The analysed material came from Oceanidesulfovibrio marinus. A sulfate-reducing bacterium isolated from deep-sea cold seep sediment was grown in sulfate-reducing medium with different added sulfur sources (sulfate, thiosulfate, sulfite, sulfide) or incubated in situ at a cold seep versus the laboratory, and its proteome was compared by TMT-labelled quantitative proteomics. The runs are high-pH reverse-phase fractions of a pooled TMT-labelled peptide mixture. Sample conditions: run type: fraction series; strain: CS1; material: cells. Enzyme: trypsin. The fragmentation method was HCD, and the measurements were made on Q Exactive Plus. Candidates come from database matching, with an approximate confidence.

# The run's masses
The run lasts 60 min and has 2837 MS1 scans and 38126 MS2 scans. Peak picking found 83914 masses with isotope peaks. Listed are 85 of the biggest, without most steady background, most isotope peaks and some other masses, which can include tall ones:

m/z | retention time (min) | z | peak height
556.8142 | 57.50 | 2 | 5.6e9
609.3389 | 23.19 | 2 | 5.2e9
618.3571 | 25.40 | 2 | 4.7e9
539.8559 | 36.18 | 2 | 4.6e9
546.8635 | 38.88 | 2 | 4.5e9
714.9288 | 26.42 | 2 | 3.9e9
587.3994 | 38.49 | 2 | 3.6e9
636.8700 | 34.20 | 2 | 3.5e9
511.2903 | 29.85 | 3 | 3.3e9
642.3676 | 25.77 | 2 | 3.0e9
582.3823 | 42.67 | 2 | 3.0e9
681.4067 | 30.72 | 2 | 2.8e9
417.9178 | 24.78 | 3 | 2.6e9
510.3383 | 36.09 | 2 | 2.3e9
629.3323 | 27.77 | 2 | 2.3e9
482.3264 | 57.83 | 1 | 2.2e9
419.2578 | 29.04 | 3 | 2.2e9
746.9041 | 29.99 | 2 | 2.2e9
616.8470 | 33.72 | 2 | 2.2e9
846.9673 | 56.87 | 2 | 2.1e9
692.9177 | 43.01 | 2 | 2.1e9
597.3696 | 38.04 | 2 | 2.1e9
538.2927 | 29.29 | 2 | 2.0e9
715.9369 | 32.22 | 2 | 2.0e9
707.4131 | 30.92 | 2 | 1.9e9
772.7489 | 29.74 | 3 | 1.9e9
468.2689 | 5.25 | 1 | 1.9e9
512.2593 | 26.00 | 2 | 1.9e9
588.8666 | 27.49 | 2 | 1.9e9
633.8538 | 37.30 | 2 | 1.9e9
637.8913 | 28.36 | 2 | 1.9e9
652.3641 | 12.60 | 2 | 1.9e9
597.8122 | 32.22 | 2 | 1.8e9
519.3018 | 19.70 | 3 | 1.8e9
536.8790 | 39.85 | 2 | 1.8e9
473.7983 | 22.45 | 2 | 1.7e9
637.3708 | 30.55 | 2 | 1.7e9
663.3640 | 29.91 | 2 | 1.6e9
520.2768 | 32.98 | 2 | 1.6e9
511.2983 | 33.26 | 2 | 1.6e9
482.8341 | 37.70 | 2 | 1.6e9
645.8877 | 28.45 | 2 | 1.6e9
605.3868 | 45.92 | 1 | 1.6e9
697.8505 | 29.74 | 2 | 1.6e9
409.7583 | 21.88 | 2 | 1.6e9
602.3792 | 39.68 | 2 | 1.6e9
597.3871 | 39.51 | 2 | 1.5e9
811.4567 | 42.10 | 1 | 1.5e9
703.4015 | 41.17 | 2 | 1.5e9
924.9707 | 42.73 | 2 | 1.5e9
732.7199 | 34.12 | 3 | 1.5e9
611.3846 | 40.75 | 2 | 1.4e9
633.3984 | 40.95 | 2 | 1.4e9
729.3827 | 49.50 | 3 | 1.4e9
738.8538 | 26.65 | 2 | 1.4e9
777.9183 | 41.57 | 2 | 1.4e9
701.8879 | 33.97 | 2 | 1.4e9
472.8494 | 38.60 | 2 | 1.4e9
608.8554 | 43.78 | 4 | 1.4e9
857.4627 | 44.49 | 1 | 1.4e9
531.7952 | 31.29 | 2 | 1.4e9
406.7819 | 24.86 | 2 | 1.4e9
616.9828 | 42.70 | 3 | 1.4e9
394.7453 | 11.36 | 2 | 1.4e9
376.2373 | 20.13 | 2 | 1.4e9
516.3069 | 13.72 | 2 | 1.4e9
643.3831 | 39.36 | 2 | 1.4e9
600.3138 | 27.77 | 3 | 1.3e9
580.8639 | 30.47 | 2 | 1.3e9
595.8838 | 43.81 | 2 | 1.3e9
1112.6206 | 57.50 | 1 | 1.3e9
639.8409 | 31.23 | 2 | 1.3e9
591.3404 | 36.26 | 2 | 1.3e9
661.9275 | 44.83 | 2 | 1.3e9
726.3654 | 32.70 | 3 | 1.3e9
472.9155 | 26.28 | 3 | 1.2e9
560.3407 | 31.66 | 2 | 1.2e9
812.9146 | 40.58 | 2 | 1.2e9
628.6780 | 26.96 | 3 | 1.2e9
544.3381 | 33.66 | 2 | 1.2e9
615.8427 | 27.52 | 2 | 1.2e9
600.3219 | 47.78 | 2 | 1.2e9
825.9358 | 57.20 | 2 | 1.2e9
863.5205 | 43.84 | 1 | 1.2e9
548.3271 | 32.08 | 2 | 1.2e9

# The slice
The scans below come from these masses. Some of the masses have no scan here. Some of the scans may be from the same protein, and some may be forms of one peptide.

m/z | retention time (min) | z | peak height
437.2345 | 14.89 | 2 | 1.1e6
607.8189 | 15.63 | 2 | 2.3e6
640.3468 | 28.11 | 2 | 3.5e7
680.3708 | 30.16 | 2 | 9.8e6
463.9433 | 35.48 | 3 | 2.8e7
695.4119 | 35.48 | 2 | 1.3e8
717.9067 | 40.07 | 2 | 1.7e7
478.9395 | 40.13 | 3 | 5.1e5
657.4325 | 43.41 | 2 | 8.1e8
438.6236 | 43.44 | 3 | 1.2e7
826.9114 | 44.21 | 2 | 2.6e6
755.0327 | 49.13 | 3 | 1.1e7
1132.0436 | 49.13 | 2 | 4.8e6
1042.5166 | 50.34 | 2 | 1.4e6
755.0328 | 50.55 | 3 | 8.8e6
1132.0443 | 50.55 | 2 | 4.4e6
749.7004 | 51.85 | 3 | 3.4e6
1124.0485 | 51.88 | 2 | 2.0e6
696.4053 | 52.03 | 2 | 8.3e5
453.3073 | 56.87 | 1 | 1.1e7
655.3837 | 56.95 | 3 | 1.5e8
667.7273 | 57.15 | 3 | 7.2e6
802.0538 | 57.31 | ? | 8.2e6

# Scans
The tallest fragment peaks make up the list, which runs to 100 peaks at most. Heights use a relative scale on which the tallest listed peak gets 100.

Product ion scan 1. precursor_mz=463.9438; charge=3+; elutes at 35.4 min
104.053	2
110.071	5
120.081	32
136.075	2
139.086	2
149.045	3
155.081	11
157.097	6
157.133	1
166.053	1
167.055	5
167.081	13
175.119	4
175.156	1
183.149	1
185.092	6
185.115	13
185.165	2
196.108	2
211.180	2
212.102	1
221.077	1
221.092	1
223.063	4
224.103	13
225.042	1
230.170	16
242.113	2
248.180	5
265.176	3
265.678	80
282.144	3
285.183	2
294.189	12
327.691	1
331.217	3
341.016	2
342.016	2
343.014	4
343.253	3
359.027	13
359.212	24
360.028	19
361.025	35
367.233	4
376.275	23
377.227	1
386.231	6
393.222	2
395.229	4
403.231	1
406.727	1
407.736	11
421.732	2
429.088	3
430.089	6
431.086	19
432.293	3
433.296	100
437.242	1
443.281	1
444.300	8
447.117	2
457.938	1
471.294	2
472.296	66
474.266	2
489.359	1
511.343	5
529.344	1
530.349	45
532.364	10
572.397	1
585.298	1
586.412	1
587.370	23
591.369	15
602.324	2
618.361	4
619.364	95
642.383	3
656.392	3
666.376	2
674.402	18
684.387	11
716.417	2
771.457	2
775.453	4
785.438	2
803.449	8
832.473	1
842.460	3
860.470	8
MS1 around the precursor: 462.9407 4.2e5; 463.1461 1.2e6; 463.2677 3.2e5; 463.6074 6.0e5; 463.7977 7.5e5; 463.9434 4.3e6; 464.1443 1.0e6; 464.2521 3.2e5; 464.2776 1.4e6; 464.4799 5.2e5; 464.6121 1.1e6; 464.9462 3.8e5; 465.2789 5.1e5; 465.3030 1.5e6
Match: [+229.1629]-ELFPSGPGK[+229.1629], near certain, 99%
Peak labels: 120.081: immonium F | 155.081: int(GP) | 157.097: int(PS-CO) | 167.081: int(PS-H2O) | 185.092: int(PS) | 212.102: int(GPG) | 224.103: int(PSG-H2O) | 230.170: tag ion | 242.113: int(PSG) | 265.678: y3 2+ | 294.189: y4 2+ | 331.217: a1 | 359.212: b1 | 376.275: y1 | 377.227: y6-H2O 2+ | 386.231: y6 2+ | 433.296: y2 | 444.300: a2 | 457.938: p-H2O 3+ | 472.296: b2 | 530.349: y3 | 587.370: y4 | 591.369: a3 | 619.364: b3 | 656.392: y5-H2O | 674.402: y5 | 716.417: b4 | 771.457: y6 | 775.453: a5 | 785.438: b5-H2O | 803.449: b5 | 832.473: a6 | 842.460: b6-H2O | 860.470: b6

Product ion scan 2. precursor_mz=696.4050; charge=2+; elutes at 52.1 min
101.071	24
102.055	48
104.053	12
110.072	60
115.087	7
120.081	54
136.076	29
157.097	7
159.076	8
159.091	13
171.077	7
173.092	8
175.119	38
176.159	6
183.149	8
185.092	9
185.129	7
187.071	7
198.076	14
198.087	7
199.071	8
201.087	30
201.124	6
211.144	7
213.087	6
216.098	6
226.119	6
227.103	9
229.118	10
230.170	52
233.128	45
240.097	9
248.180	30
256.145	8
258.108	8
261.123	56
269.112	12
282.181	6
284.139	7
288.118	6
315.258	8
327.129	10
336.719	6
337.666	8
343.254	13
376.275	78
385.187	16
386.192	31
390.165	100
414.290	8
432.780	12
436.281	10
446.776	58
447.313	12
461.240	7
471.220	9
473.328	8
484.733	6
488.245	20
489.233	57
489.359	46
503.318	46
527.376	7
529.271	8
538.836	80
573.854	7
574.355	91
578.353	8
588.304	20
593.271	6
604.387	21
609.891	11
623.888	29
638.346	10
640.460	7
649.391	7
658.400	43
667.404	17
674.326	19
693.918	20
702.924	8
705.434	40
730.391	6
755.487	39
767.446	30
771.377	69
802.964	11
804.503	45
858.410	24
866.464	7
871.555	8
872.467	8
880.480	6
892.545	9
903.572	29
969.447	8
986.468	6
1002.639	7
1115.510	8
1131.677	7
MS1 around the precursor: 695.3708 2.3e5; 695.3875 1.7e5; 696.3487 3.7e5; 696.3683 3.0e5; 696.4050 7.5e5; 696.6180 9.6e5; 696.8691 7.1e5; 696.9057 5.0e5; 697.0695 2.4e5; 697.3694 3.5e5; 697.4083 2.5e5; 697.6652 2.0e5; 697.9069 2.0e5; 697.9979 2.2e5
Match: no peptide assigned

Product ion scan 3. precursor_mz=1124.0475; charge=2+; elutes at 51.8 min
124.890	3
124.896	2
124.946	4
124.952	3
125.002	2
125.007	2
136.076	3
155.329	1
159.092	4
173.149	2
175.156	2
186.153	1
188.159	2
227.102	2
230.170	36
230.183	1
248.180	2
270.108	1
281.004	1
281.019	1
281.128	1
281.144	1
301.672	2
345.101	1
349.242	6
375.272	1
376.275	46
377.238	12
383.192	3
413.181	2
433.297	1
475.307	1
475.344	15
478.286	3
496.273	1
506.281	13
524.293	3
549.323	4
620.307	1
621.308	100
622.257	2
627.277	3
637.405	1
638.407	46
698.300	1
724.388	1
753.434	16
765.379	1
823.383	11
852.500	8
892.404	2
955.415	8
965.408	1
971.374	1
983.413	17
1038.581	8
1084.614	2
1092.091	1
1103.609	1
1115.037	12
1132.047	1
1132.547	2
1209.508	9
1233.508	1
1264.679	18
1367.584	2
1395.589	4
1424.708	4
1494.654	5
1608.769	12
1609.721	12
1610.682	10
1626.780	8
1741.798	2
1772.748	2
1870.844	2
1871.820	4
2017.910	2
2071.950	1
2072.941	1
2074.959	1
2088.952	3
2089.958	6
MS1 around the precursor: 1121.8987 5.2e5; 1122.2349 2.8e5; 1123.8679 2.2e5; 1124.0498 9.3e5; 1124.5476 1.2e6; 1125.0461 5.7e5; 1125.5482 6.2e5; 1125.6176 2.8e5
Match: [+229.1629]-FEDW[+15.9949]C[+57.0215]PEWVDYVK[+229.1629], very likely, 90%
Peak labels: 136.076: immonium Y | 159.092: immonium W | 227.102: int(PE) | 230.170: tag ion | 349.242: a1 | 376.275: y1 | 377.238: b1 | 413.181: int(PEW) | 475.344: y2 | 478.286: a2 | 506.281: b2 | 621.308: b3 | 627.277: int(PEWVD) | 638.407: y3 | 753.434: y4 | 823.383: b4 | 852.500: y5 | 955.415: a5 | 965.408: b5-H2O | 983.413: b5 | 1038.581: y6 | 1115.037: p-H2O 2+ | 1209.508: b7 | 1264.679: y8 | 1367.584: a8 | 1395.589: b8 | 1424.708: y9 | 1494.654: b9 | 1608.769: y10-H2O | 1626.780: y10 | 1741.798: y11 | 1772.748: b11 | 1870.844: y12 | 1871.820: b12

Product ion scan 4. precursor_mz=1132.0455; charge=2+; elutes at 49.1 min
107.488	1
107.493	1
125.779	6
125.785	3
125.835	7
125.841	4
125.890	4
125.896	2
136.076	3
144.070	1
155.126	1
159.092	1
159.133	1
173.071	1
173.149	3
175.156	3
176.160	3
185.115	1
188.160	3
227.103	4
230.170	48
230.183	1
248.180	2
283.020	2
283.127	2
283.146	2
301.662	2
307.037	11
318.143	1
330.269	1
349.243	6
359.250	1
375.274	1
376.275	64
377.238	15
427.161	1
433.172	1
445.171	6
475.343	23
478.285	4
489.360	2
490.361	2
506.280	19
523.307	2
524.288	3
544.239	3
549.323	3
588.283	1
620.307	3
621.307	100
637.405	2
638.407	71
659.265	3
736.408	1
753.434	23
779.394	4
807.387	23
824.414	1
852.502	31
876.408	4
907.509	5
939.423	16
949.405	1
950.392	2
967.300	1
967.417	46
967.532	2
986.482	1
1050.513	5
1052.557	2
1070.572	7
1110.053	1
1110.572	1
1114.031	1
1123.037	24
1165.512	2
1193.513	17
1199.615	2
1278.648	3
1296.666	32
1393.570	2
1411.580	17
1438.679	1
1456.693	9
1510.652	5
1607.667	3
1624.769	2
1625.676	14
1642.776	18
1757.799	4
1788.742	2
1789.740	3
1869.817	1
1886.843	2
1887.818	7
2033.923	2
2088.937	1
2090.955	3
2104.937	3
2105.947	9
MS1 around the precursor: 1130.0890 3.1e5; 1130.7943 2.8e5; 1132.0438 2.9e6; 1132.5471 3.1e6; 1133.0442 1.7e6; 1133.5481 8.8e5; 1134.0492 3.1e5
Against scan 3, the neutral mass is about 16.00 Da heavier. Shared peaks include that scan's b1, b2, b3, y1, y2, y3, y4 and y5. Shifted by that mass: that scan's b8 to 1411.580, b9 to 1510.652, b11 to 1788.742, b12 to 1887.818, y10 to 1642.776.
Match: [+229.1629]-FEDWC[+57.0215]PEW[+31.9898]VDYVK[+229.1629], very likely, 90%
Peak labels: 136.076: immonium Y | 159.092: immonium W | 227.103: int(PE) | 230.170: tag ion | 318.143: int(W[+31.9898]V) | 349.243: a1 | 359.250: y1-NH3 | 376.275: y1 | 377.238: b1 | 427.161: int(PEW[+31.9898]-H2O) | 433.172: int(W[+31.9898]VD) | 445.171: int(PEW[+31.9898]) | 475.343: y2 | 478.285: a2 | 506.280: b2 | 544.239: int(PEW[+31.9898]V) | 621.307: b3 | 638.407: y3 | 659.265: int(PEW[+31.9898]VD) | 736.408: y4-NH3 | 753.434: y4 | 779.394: a4 | 807.387: b4 | 852.502: y5 | 939.423: a5 | 949.405: b5-H2O | 967.417: b5 | 1052.557: y6-H2O | 1070.572: y6 | 1123.037: p-H2O 2+ | 1165.512: a7 | 1193.513: b7 | 1199.615: y7 | 1278.648: y8-H2O | 1296.666: y8 | 1393.570: b8-H2O | 1411.580: b8 | 1438.679: y9-H2O | 1456.693: y9 | 1510.652: b9 | 1607.667: b10-H2O | 1624.769: y10-H2O | 1625.676: b10 | 1642.776: y10 | 1757.799: y11 | 1788.742: b11 | 1789.740: b11 iso1 | 1886.843: y12 | 1887.818: b12

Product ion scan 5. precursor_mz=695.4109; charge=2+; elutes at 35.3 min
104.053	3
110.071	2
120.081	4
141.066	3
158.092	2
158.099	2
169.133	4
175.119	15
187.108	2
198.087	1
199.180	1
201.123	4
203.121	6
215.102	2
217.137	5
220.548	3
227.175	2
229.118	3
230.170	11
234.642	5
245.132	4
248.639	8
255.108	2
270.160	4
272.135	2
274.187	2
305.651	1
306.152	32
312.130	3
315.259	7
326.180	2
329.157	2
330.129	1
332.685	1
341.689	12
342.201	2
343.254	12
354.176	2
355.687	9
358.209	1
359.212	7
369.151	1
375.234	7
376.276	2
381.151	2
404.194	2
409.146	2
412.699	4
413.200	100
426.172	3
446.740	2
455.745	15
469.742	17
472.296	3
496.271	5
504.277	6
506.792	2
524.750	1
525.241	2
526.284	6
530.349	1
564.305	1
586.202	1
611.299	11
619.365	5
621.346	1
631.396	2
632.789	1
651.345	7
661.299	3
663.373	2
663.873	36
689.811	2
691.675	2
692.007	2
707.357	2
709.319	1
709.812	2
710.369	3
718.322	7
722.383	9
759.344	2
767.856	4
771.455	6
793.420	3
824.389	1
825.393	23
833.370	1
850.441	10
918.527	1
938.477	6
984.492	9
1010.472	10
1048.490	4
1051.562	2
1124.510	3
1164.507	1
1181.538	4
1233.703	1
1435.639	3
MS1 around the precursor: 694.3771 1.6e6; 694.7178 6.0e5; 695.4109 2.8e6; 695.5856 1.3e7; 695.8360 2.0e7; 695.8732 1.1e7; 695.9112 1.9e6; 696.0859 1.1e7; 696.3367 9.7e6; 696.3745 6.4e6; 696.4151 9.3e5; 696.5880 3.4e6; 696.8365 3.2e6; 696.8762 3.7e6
Match: [+229.1629]-ELFPSGPGK[+229.1629], toss-up, 40%; alternatively something unlisted, toss-up, 60%
Peak labels: 120.081: immonium F | 230.170: tag ion | 359.212: b1 | 376.276: y1 | 472.296: b2 | 530.349: y3 | 619.365: b3 | 771.455: y6 | 918.527: y7

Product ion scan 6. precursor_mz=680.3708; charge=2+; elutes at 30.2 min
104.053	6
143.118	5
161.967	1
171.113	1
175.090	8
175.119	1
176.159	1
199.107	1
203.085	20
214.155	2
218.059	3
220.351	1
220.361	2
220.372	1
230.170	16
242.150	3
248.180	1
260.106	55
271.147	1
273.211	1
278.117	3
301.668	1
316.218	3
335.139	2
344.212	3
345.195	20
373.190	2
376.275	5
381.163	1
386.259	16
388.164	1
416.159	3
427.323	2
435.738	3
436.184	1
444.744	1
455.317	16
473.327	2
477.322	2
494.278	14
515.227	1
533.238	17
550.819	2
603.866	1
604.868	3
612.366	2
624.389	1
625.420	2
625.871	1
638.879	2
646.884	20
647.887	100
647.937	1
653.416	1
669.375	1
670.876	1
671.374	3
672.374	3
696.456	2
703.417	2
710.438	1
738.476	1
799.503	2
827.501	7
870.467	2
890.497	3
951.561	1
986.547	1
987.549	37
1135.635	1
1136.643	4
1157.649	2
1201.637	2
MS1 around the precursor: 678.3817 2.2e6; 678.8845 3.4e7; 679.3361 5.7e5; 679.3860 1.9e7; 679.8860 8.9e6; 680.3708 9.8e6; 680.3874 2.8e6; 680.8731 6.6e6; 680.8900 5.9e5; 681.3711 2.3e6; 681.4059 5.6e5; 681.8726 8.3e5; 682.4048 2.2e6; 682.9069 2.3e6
Match: MAGLPK[+229.1629]PTGC[+57.0215]V, near certain, 99%
Peak labels: 104.053: immonium M | 175.090: a2 | 203.085: b2 | 230.170: tag ion | 242.150: int(AGL) | 260.106: b3 | 278.117: y2 | 335.139: y3 | 345.195: a4 | 373.190: b4 | 416.159: int(PTGC[+57.0215]) | 436.184: y4 | 494.278: y7 2+ | 515.227: y5-H2O | 533.238: y5 | 550.819: y8 2+ | 625.420: int(GLPK[+229.1629]) | 653.416: int(PK[+229.1629]PT) | 710.438: int(PK[+229.1629]PTG) | 799.503: a6 | 827.501: b6 | 870.467: int(PK[+229.1629]PTGC[+57.0215]) | 890.497: y6 | 987.549: y7 | 1157.649: y9

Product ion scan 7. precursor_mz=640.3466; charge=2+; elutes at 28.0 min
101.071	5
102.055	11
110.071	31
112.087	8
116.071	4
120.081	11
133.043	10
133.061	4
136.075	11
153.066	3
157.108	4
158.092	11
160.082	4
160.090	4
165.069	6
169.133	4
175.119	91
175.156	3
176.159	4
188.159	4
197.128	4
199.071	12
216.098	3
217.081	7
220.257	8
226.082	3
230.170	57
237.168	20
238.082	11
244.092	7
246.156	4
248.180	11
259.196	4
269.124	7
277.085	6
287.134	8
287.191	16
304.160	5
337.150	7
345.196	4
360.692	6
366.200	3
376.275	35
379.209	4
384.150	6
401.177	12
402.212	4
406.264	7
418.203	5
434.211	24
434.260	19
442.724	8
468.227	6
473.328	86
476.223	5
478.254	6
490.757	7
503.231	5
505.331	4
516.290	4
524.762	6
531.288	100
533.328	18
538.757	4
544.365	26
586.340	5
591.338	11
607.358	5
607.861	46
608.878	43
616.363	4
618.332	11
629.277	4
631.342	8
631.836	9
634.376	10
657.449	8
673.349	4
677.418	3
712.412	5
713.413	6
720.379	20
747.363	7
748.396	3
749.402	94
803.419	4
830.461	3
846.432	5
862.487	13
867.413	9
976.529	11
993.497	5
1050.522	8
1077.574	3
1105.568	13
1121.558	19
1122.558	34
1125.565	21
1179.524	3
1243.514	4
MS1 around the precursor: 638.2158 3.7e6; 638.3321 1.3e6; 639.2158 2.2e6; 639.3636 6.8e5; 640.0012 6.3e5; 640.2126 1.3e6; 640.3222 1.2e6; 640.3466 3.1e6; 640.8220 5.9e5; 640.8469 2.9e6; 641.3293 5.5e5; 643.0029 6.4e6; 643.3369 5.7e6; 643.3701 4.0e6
Match: [+229.1629]-GFVTDINER, near certain, 99%
Peak labels: 102.055: immonium E | 112.087: immonium R-NH3 | 120.081: immonium F | 157.108: y1-H2O | 158.092: y1-NH3 | 175.119: y1 | 230.170: tag ion | 259.196: a1 | 287.134: y2-NH3 | 287.191: b1 | 304.160: y2 | 401.177: y3-NH3 | 406.264: a2 | 418.203: y3 | 434.260: b2 | 505.331: a3 | 531.288: y4 | 533.328: b3 | 616.363: b4-H2O | 631.342: p-H2O 2+ | 631.836: p-NH3 2+ | 634.376: b4 | 747.363: y6 | 749.402: b5 | 846.432: y7 | 862.487: b6 | 976.529: b7 | 993.497: y8 | 1077.574: a8 | 1105.568: b8

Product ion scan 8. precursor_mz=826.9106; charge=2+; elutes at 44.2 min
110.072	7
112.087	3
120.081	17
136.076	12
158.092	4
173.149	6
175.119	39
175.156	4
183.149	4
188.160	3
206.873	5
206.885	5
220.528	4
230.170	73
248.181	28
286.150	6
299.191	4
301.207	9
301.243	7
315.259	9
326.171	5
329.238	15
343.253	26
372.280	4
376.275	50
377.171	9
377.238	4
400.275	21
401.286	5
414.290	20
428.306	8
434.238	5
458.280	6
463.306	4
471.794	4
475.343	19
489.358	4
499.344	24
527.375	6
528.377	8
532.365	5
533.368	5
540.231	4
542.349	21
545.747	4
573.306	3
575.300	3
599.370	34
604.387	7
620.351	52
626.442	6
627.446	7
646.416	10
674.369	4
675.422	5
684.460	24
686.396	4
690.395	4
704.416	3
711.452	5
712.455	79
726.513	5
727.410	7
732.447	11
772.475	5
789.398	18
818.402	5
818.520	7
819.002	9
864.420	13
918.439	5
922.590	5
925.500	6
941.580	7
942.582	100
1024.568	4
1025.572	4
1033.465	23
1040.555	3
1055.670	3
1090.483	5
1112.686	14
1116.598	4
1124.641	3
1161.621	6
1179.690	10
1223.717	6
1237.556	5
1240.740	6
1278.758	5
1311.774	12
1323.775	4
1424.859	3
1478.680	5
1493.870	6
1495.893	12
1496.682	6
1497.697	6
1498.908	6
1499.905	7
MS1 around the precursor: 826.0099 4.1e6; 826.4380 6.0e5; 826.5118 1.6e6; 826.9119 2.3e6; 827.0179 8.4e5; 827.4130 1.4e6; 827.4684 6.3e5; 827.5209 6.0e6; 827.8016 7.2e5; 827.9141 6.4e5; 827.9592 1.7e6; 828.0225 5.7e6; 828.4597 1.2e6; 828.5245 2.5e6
Match: [+229.1629]-S[-18.0106]FEVDEDGFLQR, likely, 75%; alternatively [+229.1629]-SFE[-18.0106]VDEDGFLQR, long shot, 10%
The fragments leave the site open.
Peak labels for the leading candidate: 112.087: immonium R-NH3 | 120.081: immonium F | 158.092: y1-NH3 | 175.119: y1 | 230.170: tag ion | 286.150: y2-NH3 | 299.191: b1 | 575.300: b3 | 620.351: y5 | 674.369: b4 | 789.398: b5 | 818.402: p-NH3 2+ | 864.420: y7 | 918.439: b6 | 1033.465: b7 | 1090.483: b8 | 1237.556: b9

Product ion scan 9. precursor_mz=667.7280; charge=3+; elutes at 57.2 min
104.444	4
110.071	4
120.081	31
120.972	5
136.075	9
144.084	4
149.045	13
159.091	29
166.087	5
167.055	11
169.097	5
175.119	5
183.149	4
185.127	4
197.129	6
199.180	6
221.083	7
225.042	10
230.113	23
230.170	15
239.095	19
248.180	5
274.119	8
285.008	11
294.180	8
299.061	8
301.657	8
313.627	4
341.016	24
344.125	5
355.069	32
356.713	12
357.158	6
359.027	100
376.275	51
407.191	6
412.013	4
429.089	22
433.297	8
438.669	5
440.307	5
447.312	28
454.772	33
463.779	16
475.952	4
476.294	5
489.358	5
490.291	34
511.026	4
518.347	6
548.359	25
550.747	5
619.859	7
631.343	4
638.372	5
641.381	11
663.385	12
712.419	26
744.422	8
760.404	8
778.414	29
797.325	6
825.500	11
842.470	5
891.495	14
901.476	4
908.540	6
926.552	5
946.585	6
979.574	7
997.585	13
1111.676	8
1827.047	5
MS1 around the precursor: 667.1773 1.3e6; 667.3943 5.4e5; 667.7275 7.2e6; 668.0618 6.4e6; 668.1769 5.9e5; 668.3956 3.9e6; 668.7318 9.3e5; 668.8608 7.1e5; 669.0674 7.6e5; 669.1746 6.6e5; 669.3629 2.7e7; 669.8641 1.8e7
Match: [+229.1629]-PISNALTALLDDTAK[+229.1629], near certain, 99%
Peak labels: 230.170: tag ion | 376.275: y1 | 440.307: b2 | 447.312: y2 | 548.359: y3 | 641.381: b4 | 663.385: y4 | 712.419: b5 | 760.404: y5-H2O | 778.414: y5 | 825.500: b6 | 891.495: y6 | 908.540: b7-H2O | 926.552: b7 | 979.574: b8-H2O | 997.585: b8

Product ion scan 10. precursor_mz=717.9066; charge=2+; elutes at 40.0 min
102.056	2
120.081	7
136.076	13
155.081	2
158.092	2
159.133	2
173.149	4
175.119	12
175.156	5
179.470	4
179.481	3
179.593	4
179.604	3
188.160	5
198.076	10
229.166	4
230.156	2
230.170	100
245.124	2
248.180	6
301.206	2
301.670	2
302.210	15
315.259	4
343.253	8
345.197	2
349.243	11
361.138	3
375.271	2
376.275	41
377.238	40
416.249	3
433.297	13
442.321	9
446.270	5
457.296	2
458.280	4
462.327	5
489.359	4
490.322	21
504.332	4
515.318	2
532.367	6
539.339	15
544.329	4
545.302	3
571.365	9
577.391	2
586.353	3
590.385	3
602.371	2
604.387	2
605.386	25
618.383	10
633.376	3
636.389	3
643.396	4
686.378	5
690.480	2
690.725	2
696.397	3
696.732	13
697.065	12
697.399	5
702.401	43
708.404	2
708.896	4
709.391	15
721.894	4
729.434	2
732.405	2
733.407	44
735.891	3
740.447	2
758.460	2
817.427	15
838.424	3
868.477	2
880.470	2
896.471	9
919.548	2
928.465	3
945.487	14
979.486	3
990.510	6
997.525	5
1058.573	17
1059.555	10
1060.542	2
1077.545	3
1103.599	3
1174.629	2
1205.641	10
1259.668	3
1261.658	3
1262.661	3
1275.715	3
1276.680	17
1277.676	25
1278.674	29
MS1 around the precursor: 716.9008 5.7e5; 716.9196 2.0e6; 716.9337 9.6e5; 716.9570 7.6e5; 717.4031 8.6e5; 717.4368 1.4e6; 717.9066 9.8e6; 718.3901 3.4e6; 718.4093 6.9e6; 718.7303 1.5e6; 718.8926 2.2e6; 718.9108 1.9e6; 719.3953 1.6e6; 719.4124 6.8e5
Match: [+229.1629]-FLQDYYK[+229.1629], near certain, 99%
Peak labels: 120.081: immonium F | 136.076: immonium Y | 230.170: tag ion | 349.243: a1 | 376.275: y1 | 377.238: b1 | 462.327: a2 | 490.322: b2 | 539.339: y2 | 590.385: a3 | 618.383: b3 | 702.401: y3 | 708.896: p-H2O 2+ | 709.391: p-NH3 2+ | 733.407: b4 | 817.427: y4 | 868.477: a5 | 896.471: b5 | 928.465: y5-NH3 | 945.487: y5 | 1058.573: y6

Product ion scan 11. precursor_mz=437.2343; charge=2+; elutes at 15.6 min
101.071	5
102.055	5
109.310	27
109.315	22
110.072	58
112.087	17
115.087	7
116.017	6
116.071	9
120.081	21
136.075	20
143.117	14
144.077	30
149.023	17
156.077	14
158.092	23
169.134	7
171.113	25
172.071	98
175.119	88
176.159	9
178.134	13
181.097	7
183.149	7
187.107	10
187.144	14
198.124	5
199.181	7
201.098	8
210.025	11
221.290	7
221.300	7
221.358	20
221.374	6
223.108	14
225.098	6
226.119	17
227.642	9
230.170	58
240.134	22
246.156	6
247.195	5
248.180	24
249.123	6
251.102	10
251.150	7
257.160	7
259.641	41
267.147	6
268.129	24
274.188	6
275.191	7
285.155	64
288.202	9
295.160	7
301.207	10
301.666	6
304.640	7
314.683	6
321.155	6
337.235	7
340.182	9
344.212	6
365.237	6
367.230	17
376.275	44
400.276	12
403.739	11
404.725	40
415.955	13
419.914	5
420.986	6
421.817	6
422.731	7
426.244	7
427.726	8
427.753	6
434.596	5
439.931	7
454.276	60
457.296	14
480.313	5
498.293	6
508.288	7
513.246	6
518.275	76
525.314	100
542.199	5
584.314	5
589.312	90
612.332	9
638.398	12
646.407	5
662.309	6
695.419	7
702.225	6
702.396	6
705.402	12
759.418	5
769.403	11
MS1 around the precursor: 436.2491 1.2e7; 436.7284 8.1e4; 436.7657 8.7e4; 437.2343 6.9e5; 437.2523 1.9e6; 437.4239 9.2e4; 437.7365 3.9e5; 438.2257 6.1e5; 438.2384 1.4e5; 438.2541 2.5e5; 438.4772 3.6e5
Match: NGIAPM[+15.9949]VR, near certain, 98%
Peak labels: 112.087: immonium R-NH3 | 144.077: a2 | 158.092: y1-NH3 | 172.071: b2 | 175.119: y1 | 227.642: y4-CH4SO 2+ | 257.160: a3 | 259.641: y4 2+ | 267.147: b3-H2O | 268.129: b3-NH3 | 274.188: y2 | 285.155: b3 | 295.160: y5 2+ | 454.276: y4-CH4SO | 518.275: y4 | 525.314: y5-CH4SO | 589.312: y5 | 638.398: y6-CH4SO | 695.419: y7-CH4SO | 702.396: y6 | 759.418: y7

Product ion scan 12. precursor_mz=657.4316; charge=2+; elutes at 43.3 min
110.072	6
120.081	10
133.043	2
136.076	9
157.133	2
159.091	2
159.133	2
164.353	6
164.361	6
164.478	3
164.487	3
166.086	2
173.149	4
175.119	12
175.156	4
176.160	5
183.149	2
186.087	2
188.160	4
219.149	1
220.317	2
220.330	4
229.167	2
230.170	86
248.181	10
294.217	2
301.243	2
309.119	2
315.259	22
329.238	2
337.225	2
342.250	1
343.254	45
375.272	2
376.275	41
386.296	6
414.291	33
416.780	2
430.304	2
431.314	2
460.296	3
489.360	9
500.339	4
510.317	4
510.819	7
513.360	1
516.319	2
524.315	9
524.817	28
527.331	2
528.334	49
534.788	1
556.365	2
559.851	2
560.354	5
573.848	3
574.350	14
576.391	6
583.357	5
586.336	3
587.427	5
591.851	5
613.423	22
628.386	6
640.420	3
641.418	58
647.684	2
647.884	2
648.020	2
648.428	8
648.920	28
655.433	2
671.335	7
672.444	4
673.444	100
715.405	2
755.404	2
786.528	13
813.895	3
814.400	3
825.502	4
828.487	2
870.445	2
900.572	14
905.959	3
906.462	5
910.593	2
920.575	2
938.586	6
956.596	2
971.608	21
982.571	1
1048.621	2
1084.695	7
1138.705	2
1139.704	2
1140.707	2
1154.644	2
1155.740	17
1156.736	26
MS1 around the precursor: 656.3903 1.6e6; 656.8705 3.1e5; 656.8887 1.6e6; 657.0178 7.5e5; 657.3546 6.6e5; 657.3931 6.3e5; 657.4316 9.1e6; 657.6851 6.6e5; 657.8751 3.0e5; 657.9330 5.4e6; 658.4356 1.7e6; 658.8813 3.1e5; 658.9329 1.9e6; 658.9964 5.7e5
Match: [+229.1629]-LANLPSLK[+229.1629], near certain, 99%
Peak labels: 186.087: int(AN) | 230.170: tag ion | 315.259: a1 | 337.225: y4 2+ | 343.254: b1 | 376.275: y1 | 386.296: a2 | 414.291: b2 | 489.360: y2 | 500.339: a3 | 528.334: b3 | 576.391: y3 | 613.423: a4 | 641.418: b4 | 648.428: p-H2O 2+ | 648.920: p-NH3 2+ | 655.433: y4-H2O | 673.444: y4 | 786.528: y5 | 825.502: b6 | 900.572: y6 | 910.593: a7 | 920.575: b7-H2O | 938.586: b7 | 971.608: y7

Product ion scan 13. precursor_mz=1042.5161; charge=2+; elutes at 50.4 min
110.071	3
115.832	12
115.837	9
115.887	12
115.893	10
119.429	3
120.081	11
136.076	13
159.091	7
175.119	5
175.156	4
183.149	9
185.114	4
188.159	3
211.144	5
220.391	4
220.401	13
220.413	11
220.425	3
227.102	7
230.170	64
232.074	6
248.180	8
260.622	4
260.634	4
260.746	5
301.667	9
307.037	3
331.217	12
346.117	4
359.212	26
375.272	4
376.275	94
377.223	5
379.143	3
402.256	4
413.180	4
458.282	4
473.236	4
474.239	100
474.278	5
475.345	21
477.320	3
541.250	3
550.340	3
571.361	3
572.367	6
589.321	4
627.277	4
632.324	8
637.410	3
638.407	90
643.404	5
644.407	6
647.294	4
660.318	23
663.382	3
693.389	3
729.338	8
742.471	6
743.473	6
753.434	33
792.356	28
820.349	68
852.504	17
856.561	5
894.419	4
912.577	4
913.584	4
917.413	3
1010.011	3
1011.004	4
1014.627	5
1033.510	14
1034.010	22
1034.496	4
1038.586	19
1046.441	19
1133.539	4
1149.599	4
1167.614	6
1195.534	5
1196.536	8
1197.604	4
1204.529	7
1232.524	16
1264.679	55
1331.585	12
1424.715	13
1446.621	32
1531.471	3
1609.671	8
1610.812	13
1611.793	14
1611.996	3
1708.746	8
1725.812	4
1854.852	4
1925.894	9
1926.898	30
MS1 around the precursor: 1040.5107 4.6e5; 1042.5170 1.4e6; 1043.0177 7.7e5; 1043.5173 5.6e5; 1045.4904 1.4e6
Against scan 3, this peptide measures about 163.06 Da lighter. Shared peaks include that scan's y1, y2, y3, y4, y5, y6, y8 and y9. Moved by the same mass: that scan's b4 to 660.318 (b3 here), b5 to 820.349 (b4 here), b7 to 1046.441 (b6 here), b8 to 1232.524 (b7 here), b9 to 1331.585 (b8 here).
Match: [+229.1629]-EDWC[+57.0215]PEWVDYVK[+229.1629], near certain, 99%
Peak labels: 136.076: immonium Y | 159.091: immonium W | 227.102: int(PE) | 230.170: tag ion | 331.217: a1 | 359.212: b1 | 376.275: y1 | 413.180: int(PEW) | 474.239: b2 | 475.345: y2 | 627.277: int(PEWVD) | 632.324: a3 | 638.407: y3 | 660.318: b3 | 753.434: y4 | 792.356: a4 | 820.349: b4 | 852.504: y5 | 917.413: b5 | 1033.510: p-H2O 2+ | 1034.010: p-NH3 2+ | 1038.586: y6 | 1046.441: b6 | 1149.599: y7-H2O | 1167.614: y7 | 1204.529: a7 | 1232.524: b7 | 1264.679: y8 | 1331.585: b8 | 1424.715: y9 | 1446.621: b9 | 1609.671: b10 | 1708.746: b11 | 1725.812: y11

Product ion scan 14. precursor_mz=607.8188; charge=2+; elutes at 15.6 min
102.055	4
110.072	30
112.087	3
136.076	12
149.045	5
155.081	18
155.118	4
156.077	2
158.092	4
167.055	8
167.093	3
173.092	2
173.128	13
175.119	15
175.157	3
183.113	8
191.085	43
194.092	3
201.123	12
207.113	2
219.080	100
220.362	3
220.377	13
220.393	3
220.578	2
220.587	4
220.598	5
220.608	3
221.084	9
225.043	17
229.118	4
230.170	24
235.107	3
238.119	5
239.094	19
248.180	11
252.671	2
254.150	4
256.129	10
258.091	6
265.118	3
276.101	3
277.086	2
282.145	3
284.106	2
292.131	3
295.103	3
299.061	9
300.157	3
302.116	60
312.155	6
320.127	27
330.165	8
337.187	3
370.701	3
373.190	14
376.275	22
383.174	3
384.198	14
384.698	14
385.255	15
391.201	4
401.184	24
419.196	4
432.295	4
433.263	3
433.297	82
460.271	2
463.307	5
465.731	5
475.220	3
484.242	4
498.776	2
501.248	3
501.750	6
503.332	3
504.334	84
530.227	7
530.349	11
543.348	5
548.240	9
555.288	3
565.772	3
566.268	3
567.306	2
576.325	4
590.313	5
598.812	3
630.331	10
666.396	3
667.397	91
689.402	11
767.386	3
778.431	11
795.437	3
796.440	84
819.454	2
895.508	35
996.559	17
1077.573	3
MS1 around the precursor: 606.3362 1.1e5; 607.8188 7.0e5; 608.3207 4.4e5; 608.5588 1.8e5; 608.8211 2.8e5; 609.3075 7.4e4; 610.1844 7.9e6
Match: M[+15.9949]ATVEYAGK[+229.1629], near certain, 99%
Peak labels: 102.055: immonium E | 136.076: immonium Y | 155.081: b2-CH4SO | 173.092: int(AT) | 173.128: int(TV-CO) | 183.113: int(TV-H2O) | 191.085: a2 | 201.123: int(TV) | 207.113: int(YA-CO) | 219.080: b2 | 229.118: int(VE) | 230.170: tag ion | 235.107: int(YA) | 256.129: b3-CH4SO | 292.131: a3 | 302.116: b3-H2O | 312.155: int(TVE-H2O) | 320.127: b3 | 330.165: int(TVE) | 376.275: y1 | 391.201: a4 | 401.184: b4-H2O | 419.196: b4 | 433.297: y2 | 484.242: b5-CH4SO | 498.776: y7 2+ | 504.334: y3 | 530.227: b5-H2O | 548.240: b5 | 598.812: p-H2O 2+ | 667.397: y4 | 778.431: y5-H2O | 796.440: y5 | 895.508: y6 | 996.559: y7

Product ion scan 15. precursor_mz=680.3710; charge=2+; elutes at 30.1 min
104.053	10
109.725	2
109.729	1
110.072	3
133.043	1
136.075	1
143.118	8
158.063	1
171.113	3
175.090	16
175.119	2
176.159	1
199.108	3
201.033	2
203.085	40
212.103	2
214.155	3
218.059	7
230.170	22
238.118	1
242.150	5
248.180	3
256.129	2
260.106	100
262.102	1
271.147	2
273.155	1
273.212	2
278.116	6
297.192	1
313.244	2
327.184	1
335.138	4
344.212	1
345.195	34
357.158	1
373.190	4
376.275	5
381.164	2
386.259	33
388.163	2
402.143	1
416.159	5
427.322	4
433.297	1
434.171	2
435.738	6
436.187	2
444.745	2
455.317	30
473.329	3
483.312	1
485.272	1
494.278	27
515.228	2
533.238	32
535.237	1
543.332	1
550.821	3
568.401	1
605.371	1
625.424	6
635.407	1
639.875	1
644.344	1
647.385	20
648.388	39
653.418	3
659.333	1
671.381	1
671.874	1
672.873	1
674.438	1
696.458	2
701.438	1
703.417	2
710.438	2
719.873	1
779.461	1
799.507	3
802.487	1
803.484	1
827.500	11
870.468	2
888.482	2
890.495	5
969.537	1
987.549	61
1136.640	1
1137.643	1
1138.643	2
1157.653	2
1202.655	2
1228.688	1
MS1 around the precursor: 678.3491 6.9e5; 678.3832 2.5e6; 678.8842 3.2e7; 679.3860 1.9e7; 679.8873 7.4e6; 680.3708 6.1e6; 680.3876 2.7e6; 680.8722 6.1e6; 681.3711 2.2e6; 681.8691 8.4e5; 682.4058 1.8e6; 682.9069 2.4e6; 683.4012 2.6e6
Same precursor as scan 6 and at about the same time. The peaks in common include that scan's y3, y4, y5, y6, y7, y7 2+, y8 2+ and y9.
Match: MAGLPK[+229.1629]PTGC[+57.0215]V, near certain, 99%
Peak labels: 104.053: immonium M | 133.043: immonium C(cam) | 143.118: int(GL-CO) | 171.113: int(GL) | 175.090: a2 | 199.108: int(PT) | 203.085: b2 | 218.059: int(GC[+57.0215]) | 230.170: tag ion | 238.118: int(PTG-H2O) | 242.150: int(AGL) | 256.129: int(PTG) | 260.106: b3 | 278.116: y2 | 335.138: y3 | 345.195: a4 | 373.190: b4 | 416.159: int(PTGC[+57.0215]) | 427.322: int(PK[+229.1629]-CO) | 436.187: y4 | 455.317: int(PK[+229.1629]) | 485.272: y7-H2O 2+ | 494.278: y7 2+ | 515.228: y5-H2O | 533.238: y5 | 550.821: y8 2+ | 568.401: int(LPK[+229.1629]) | 625.424: int(GLPK[+229.1629]) | 653.418: int(PK[+229.1629]PT) | 710.438: int(PK[+229.1629]PTG) | 799.507: a6 | 827.500: b6 | 870.468: int(PK[+229.1629]PTGC[+57.0215]) | 890.495: y6 | 969.537: y7-H2O | 987.549: y7 | 1157.653: y9 | 1228.688: y10

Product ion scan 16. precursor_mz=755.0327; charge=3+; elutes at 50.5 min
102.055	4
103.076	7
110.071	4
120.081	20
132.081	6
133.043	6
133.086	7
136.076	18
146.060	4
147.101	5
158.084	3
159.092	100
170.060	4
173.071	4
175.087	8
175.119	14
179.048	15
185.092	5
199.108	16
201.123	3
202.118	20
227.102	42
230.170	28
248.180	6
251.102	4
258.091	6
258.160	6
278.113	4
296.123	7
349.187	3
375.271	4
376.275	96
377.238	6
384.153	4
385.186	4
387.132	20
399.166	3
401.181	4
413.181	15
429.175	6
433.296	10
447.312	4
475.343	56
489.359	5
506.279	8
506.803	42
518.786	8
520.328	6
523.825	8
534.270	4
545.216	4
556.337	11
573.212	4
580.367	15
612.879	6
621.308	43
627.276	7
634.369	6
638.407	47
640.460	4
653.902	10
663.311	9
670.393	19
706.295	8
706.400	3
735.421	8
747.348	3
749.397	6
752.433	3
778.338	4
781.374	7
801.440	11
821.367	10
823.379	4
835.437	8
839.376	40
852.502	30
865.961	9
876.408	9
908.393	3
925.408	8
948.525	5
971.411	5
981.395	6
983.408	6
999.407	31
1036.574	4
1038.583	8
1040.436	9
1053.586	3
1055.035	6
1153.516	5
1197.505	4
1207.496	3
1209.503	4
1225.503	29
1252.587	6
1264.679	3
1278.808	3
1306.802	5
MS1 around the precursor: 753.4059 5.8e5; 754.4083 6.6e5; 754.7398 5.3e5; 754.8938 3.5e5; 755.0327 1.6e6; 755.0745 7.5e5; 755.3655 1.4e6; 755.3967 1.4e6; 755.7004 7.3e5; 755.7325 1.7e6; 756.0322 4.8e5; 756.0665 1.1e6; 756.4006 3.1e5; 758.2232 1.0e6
The same neutral mass as scan 4, in a different charge state. A modification may sit on another residue here, which would move the fragments between the two sites. Recurring here: scan 4's b1, b2, b3, y1, y2, y3 and y5.
Match: [+229.1629]-FEDW[+31.9898]C[+57.0215]PEWVDYVK[+229.1629], very likely, 90%
Peak labels: 102.055: immonium E | 120.081: immonium F | 133.043: immonium C(cam) | 136.076: immonium Y | 159.092: immonium W | 199.108: int(PE-CO) | 227.102: int(PE) | 230.170: tag ion | 258.091: int(C[+57.0215]P) | 376.275: y1 | 377.238: b1 | 387.132: int(C[+57.0215]PE) | 401.181: int(WVD) | 413.181: int(PEW) | 475.343: y2 | 506.279: b2 | 573.212: int(C[+57.0215]PEW) | 621.308: b3 | 627.276: int(PEWVD) | 638.407: y3 | 735.421: y4-H2O | 821.367: b4-H2O | 839.376: b4 | 852.502: y5 | 971.411: a5 | 981.395: b5-H2O | 999.407: b5 | 1038.583: y6 | 1197.505: a7 | 1207.496: b7-H2O | 1225.503: b7 | 1264.679: y8

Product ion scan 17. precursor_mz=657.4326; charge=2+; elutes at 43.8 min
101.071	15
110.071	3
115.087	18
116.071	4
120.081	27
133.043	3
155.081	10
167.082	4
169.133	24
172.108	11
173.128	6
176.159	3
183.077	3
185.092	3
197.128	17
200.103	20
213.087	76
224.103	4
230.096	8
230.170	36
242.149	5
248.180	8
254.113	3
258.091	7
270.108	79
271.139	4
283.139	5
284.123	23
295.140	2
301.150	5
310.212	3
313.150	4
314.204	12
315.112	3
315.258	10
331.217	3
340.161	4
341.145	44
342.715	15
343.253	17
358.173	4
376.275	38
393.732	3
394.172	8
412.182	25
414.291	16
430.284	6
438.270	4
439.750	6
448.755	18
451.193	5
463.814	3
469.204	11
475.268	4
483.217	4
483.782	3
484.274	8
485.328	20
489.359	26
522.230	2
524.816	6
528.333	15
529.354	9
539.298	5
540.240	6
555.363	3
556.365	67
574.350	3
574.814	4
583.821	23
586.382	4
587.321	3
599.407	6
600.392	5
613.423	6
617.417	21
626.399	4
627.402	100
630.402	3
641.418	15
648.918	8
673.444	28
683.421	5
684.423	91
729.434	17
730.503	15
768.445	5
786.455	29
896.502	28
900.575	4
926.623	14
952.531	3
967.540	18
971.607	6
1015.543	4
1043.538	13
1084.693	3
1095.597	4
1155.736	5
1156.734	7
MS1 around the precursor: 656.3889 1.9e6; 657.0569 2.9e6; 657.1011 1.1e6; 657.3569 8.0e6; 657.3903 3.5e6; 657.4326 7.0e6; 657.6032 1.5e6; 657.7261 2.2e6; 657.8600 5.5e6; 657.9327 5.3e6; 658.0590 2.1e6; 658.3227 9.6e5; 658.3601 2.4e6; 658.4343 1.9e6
Same precursor as scan 12. The peaks in common include that scan's b2, b3, b4, y1, y2, y4, y6 and y7.
Match: [+229.1629]-LANLPSLK[+229.1629], very likely, 90%
Peak labels: 230.170: tag ion | 315.258: a1 | 343.253: b1 | 376.275: y1 | 414.291: b2 | 489.359: y2 | 528.333: b3 | 613.423: a4 | 641.418: b4 | 648.918: p-NH3 2+ | 673.444: y4 | 900.575: y6 | 971.607: y7

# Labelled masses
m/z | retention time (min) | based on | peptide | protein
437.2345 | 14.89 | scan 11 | NGIAPM[+15.9949]VR | tusE
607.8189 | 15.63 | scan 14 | M[+15.9949]ATVEYAGK[+229.1629] | tusE
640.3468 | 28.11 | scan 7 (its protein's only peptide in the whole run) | [+229.1629]-GFVTDINER | histidine kinase (A0A6P1ZHX9) (rests on one peptide)
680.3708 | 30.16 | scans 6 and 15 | MAGLPK[+229.1629]PTGC[+57.0215]V | tusE
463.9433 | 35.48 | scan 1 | [+229.1629]-ELFPSGPGK[+229.1629] | tusE
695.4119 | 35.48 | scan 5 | [+229.1629]-ELFPSGPGK[+229.1629] (only a guess) | tusE, if the peptide is right
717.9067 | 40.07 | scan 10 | [+229.1629]-FLQDYYK[+229.1629] | tusE
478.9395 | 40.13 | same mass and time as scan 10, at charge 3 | [+229.1629]-FLQDYYK[+229.1629] | tusE
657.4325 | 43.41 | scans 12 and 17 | [+229.1629]-LANLPSLK[+229.1629] | VCBS repeat-containing protein (A0ABX6NKH0)
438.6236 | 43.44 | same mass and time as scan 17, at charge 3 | [+229.1629]-LANLPSLK[+229.1629] | VCBS repeat-containing protein (A0ABX6NKH0)
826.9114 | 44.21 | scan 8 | [+229.1629]-S[-18.0106]FEVDEDGFLQR (site uncertain) | tusE
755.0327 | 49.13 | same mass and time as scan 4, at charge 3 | [+229.1629]-FEDWC[+57.0215]PEW[+31.9898]VDYVK[+229.1629] | tusE
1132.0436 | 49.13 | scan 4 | [+229.1629]-FEDWC[+57.0215]PEW[+31.9898]VDYVK[+229.1629] | tusE
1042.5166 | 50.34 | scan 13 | [+229.1629]-EDWC[+57.0215]PEWVDYVK[+229.1629] | tusE
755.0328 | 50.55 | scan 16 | [+229.1629]-FEDW[+31.9898]C[+57.0215]PEWVDYVK[+229.1629] | tusE
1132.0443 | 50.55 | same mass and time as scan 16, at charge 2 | [+229.1629]-FEDW[+31.9898]C[+57.0215]PEWVDYVK[+229.1629] | tusE
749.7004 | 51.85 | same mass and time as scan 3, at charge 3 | [+229.1629]-FEDW[+15.9949]C[+57.0215]PEWVDYVK[+229.1629] | tusE
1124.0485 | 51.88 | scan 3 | [+229.1629]-FEDW[+15.9949]C[+57.0215]PEWVDYVK[+229.1629] | tusE
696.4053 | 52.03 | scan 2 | unlabelled | -
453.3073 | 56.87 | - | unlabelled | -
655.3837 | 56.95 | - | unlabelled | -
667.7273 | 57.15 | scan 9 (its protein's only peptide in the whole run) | [+229.1629]-PISNALTALLDDTAK[+229.1629] | Uncharacterized protein (A0A6P1ZE94) (rests on one peptide)
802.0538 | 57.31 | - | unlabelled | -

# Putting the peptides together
- Scans 1, 3, 4, 6, 8, 10, 11, 13, 14, 15 and 16: 8 peptides of Sulfite reductase (tusE, A0A6P1ZFL0). These scans cover residues 1-34, 52-58, 60-67, 82-90 and 95-105 of its 105 residues. Scan 5 may belong here too.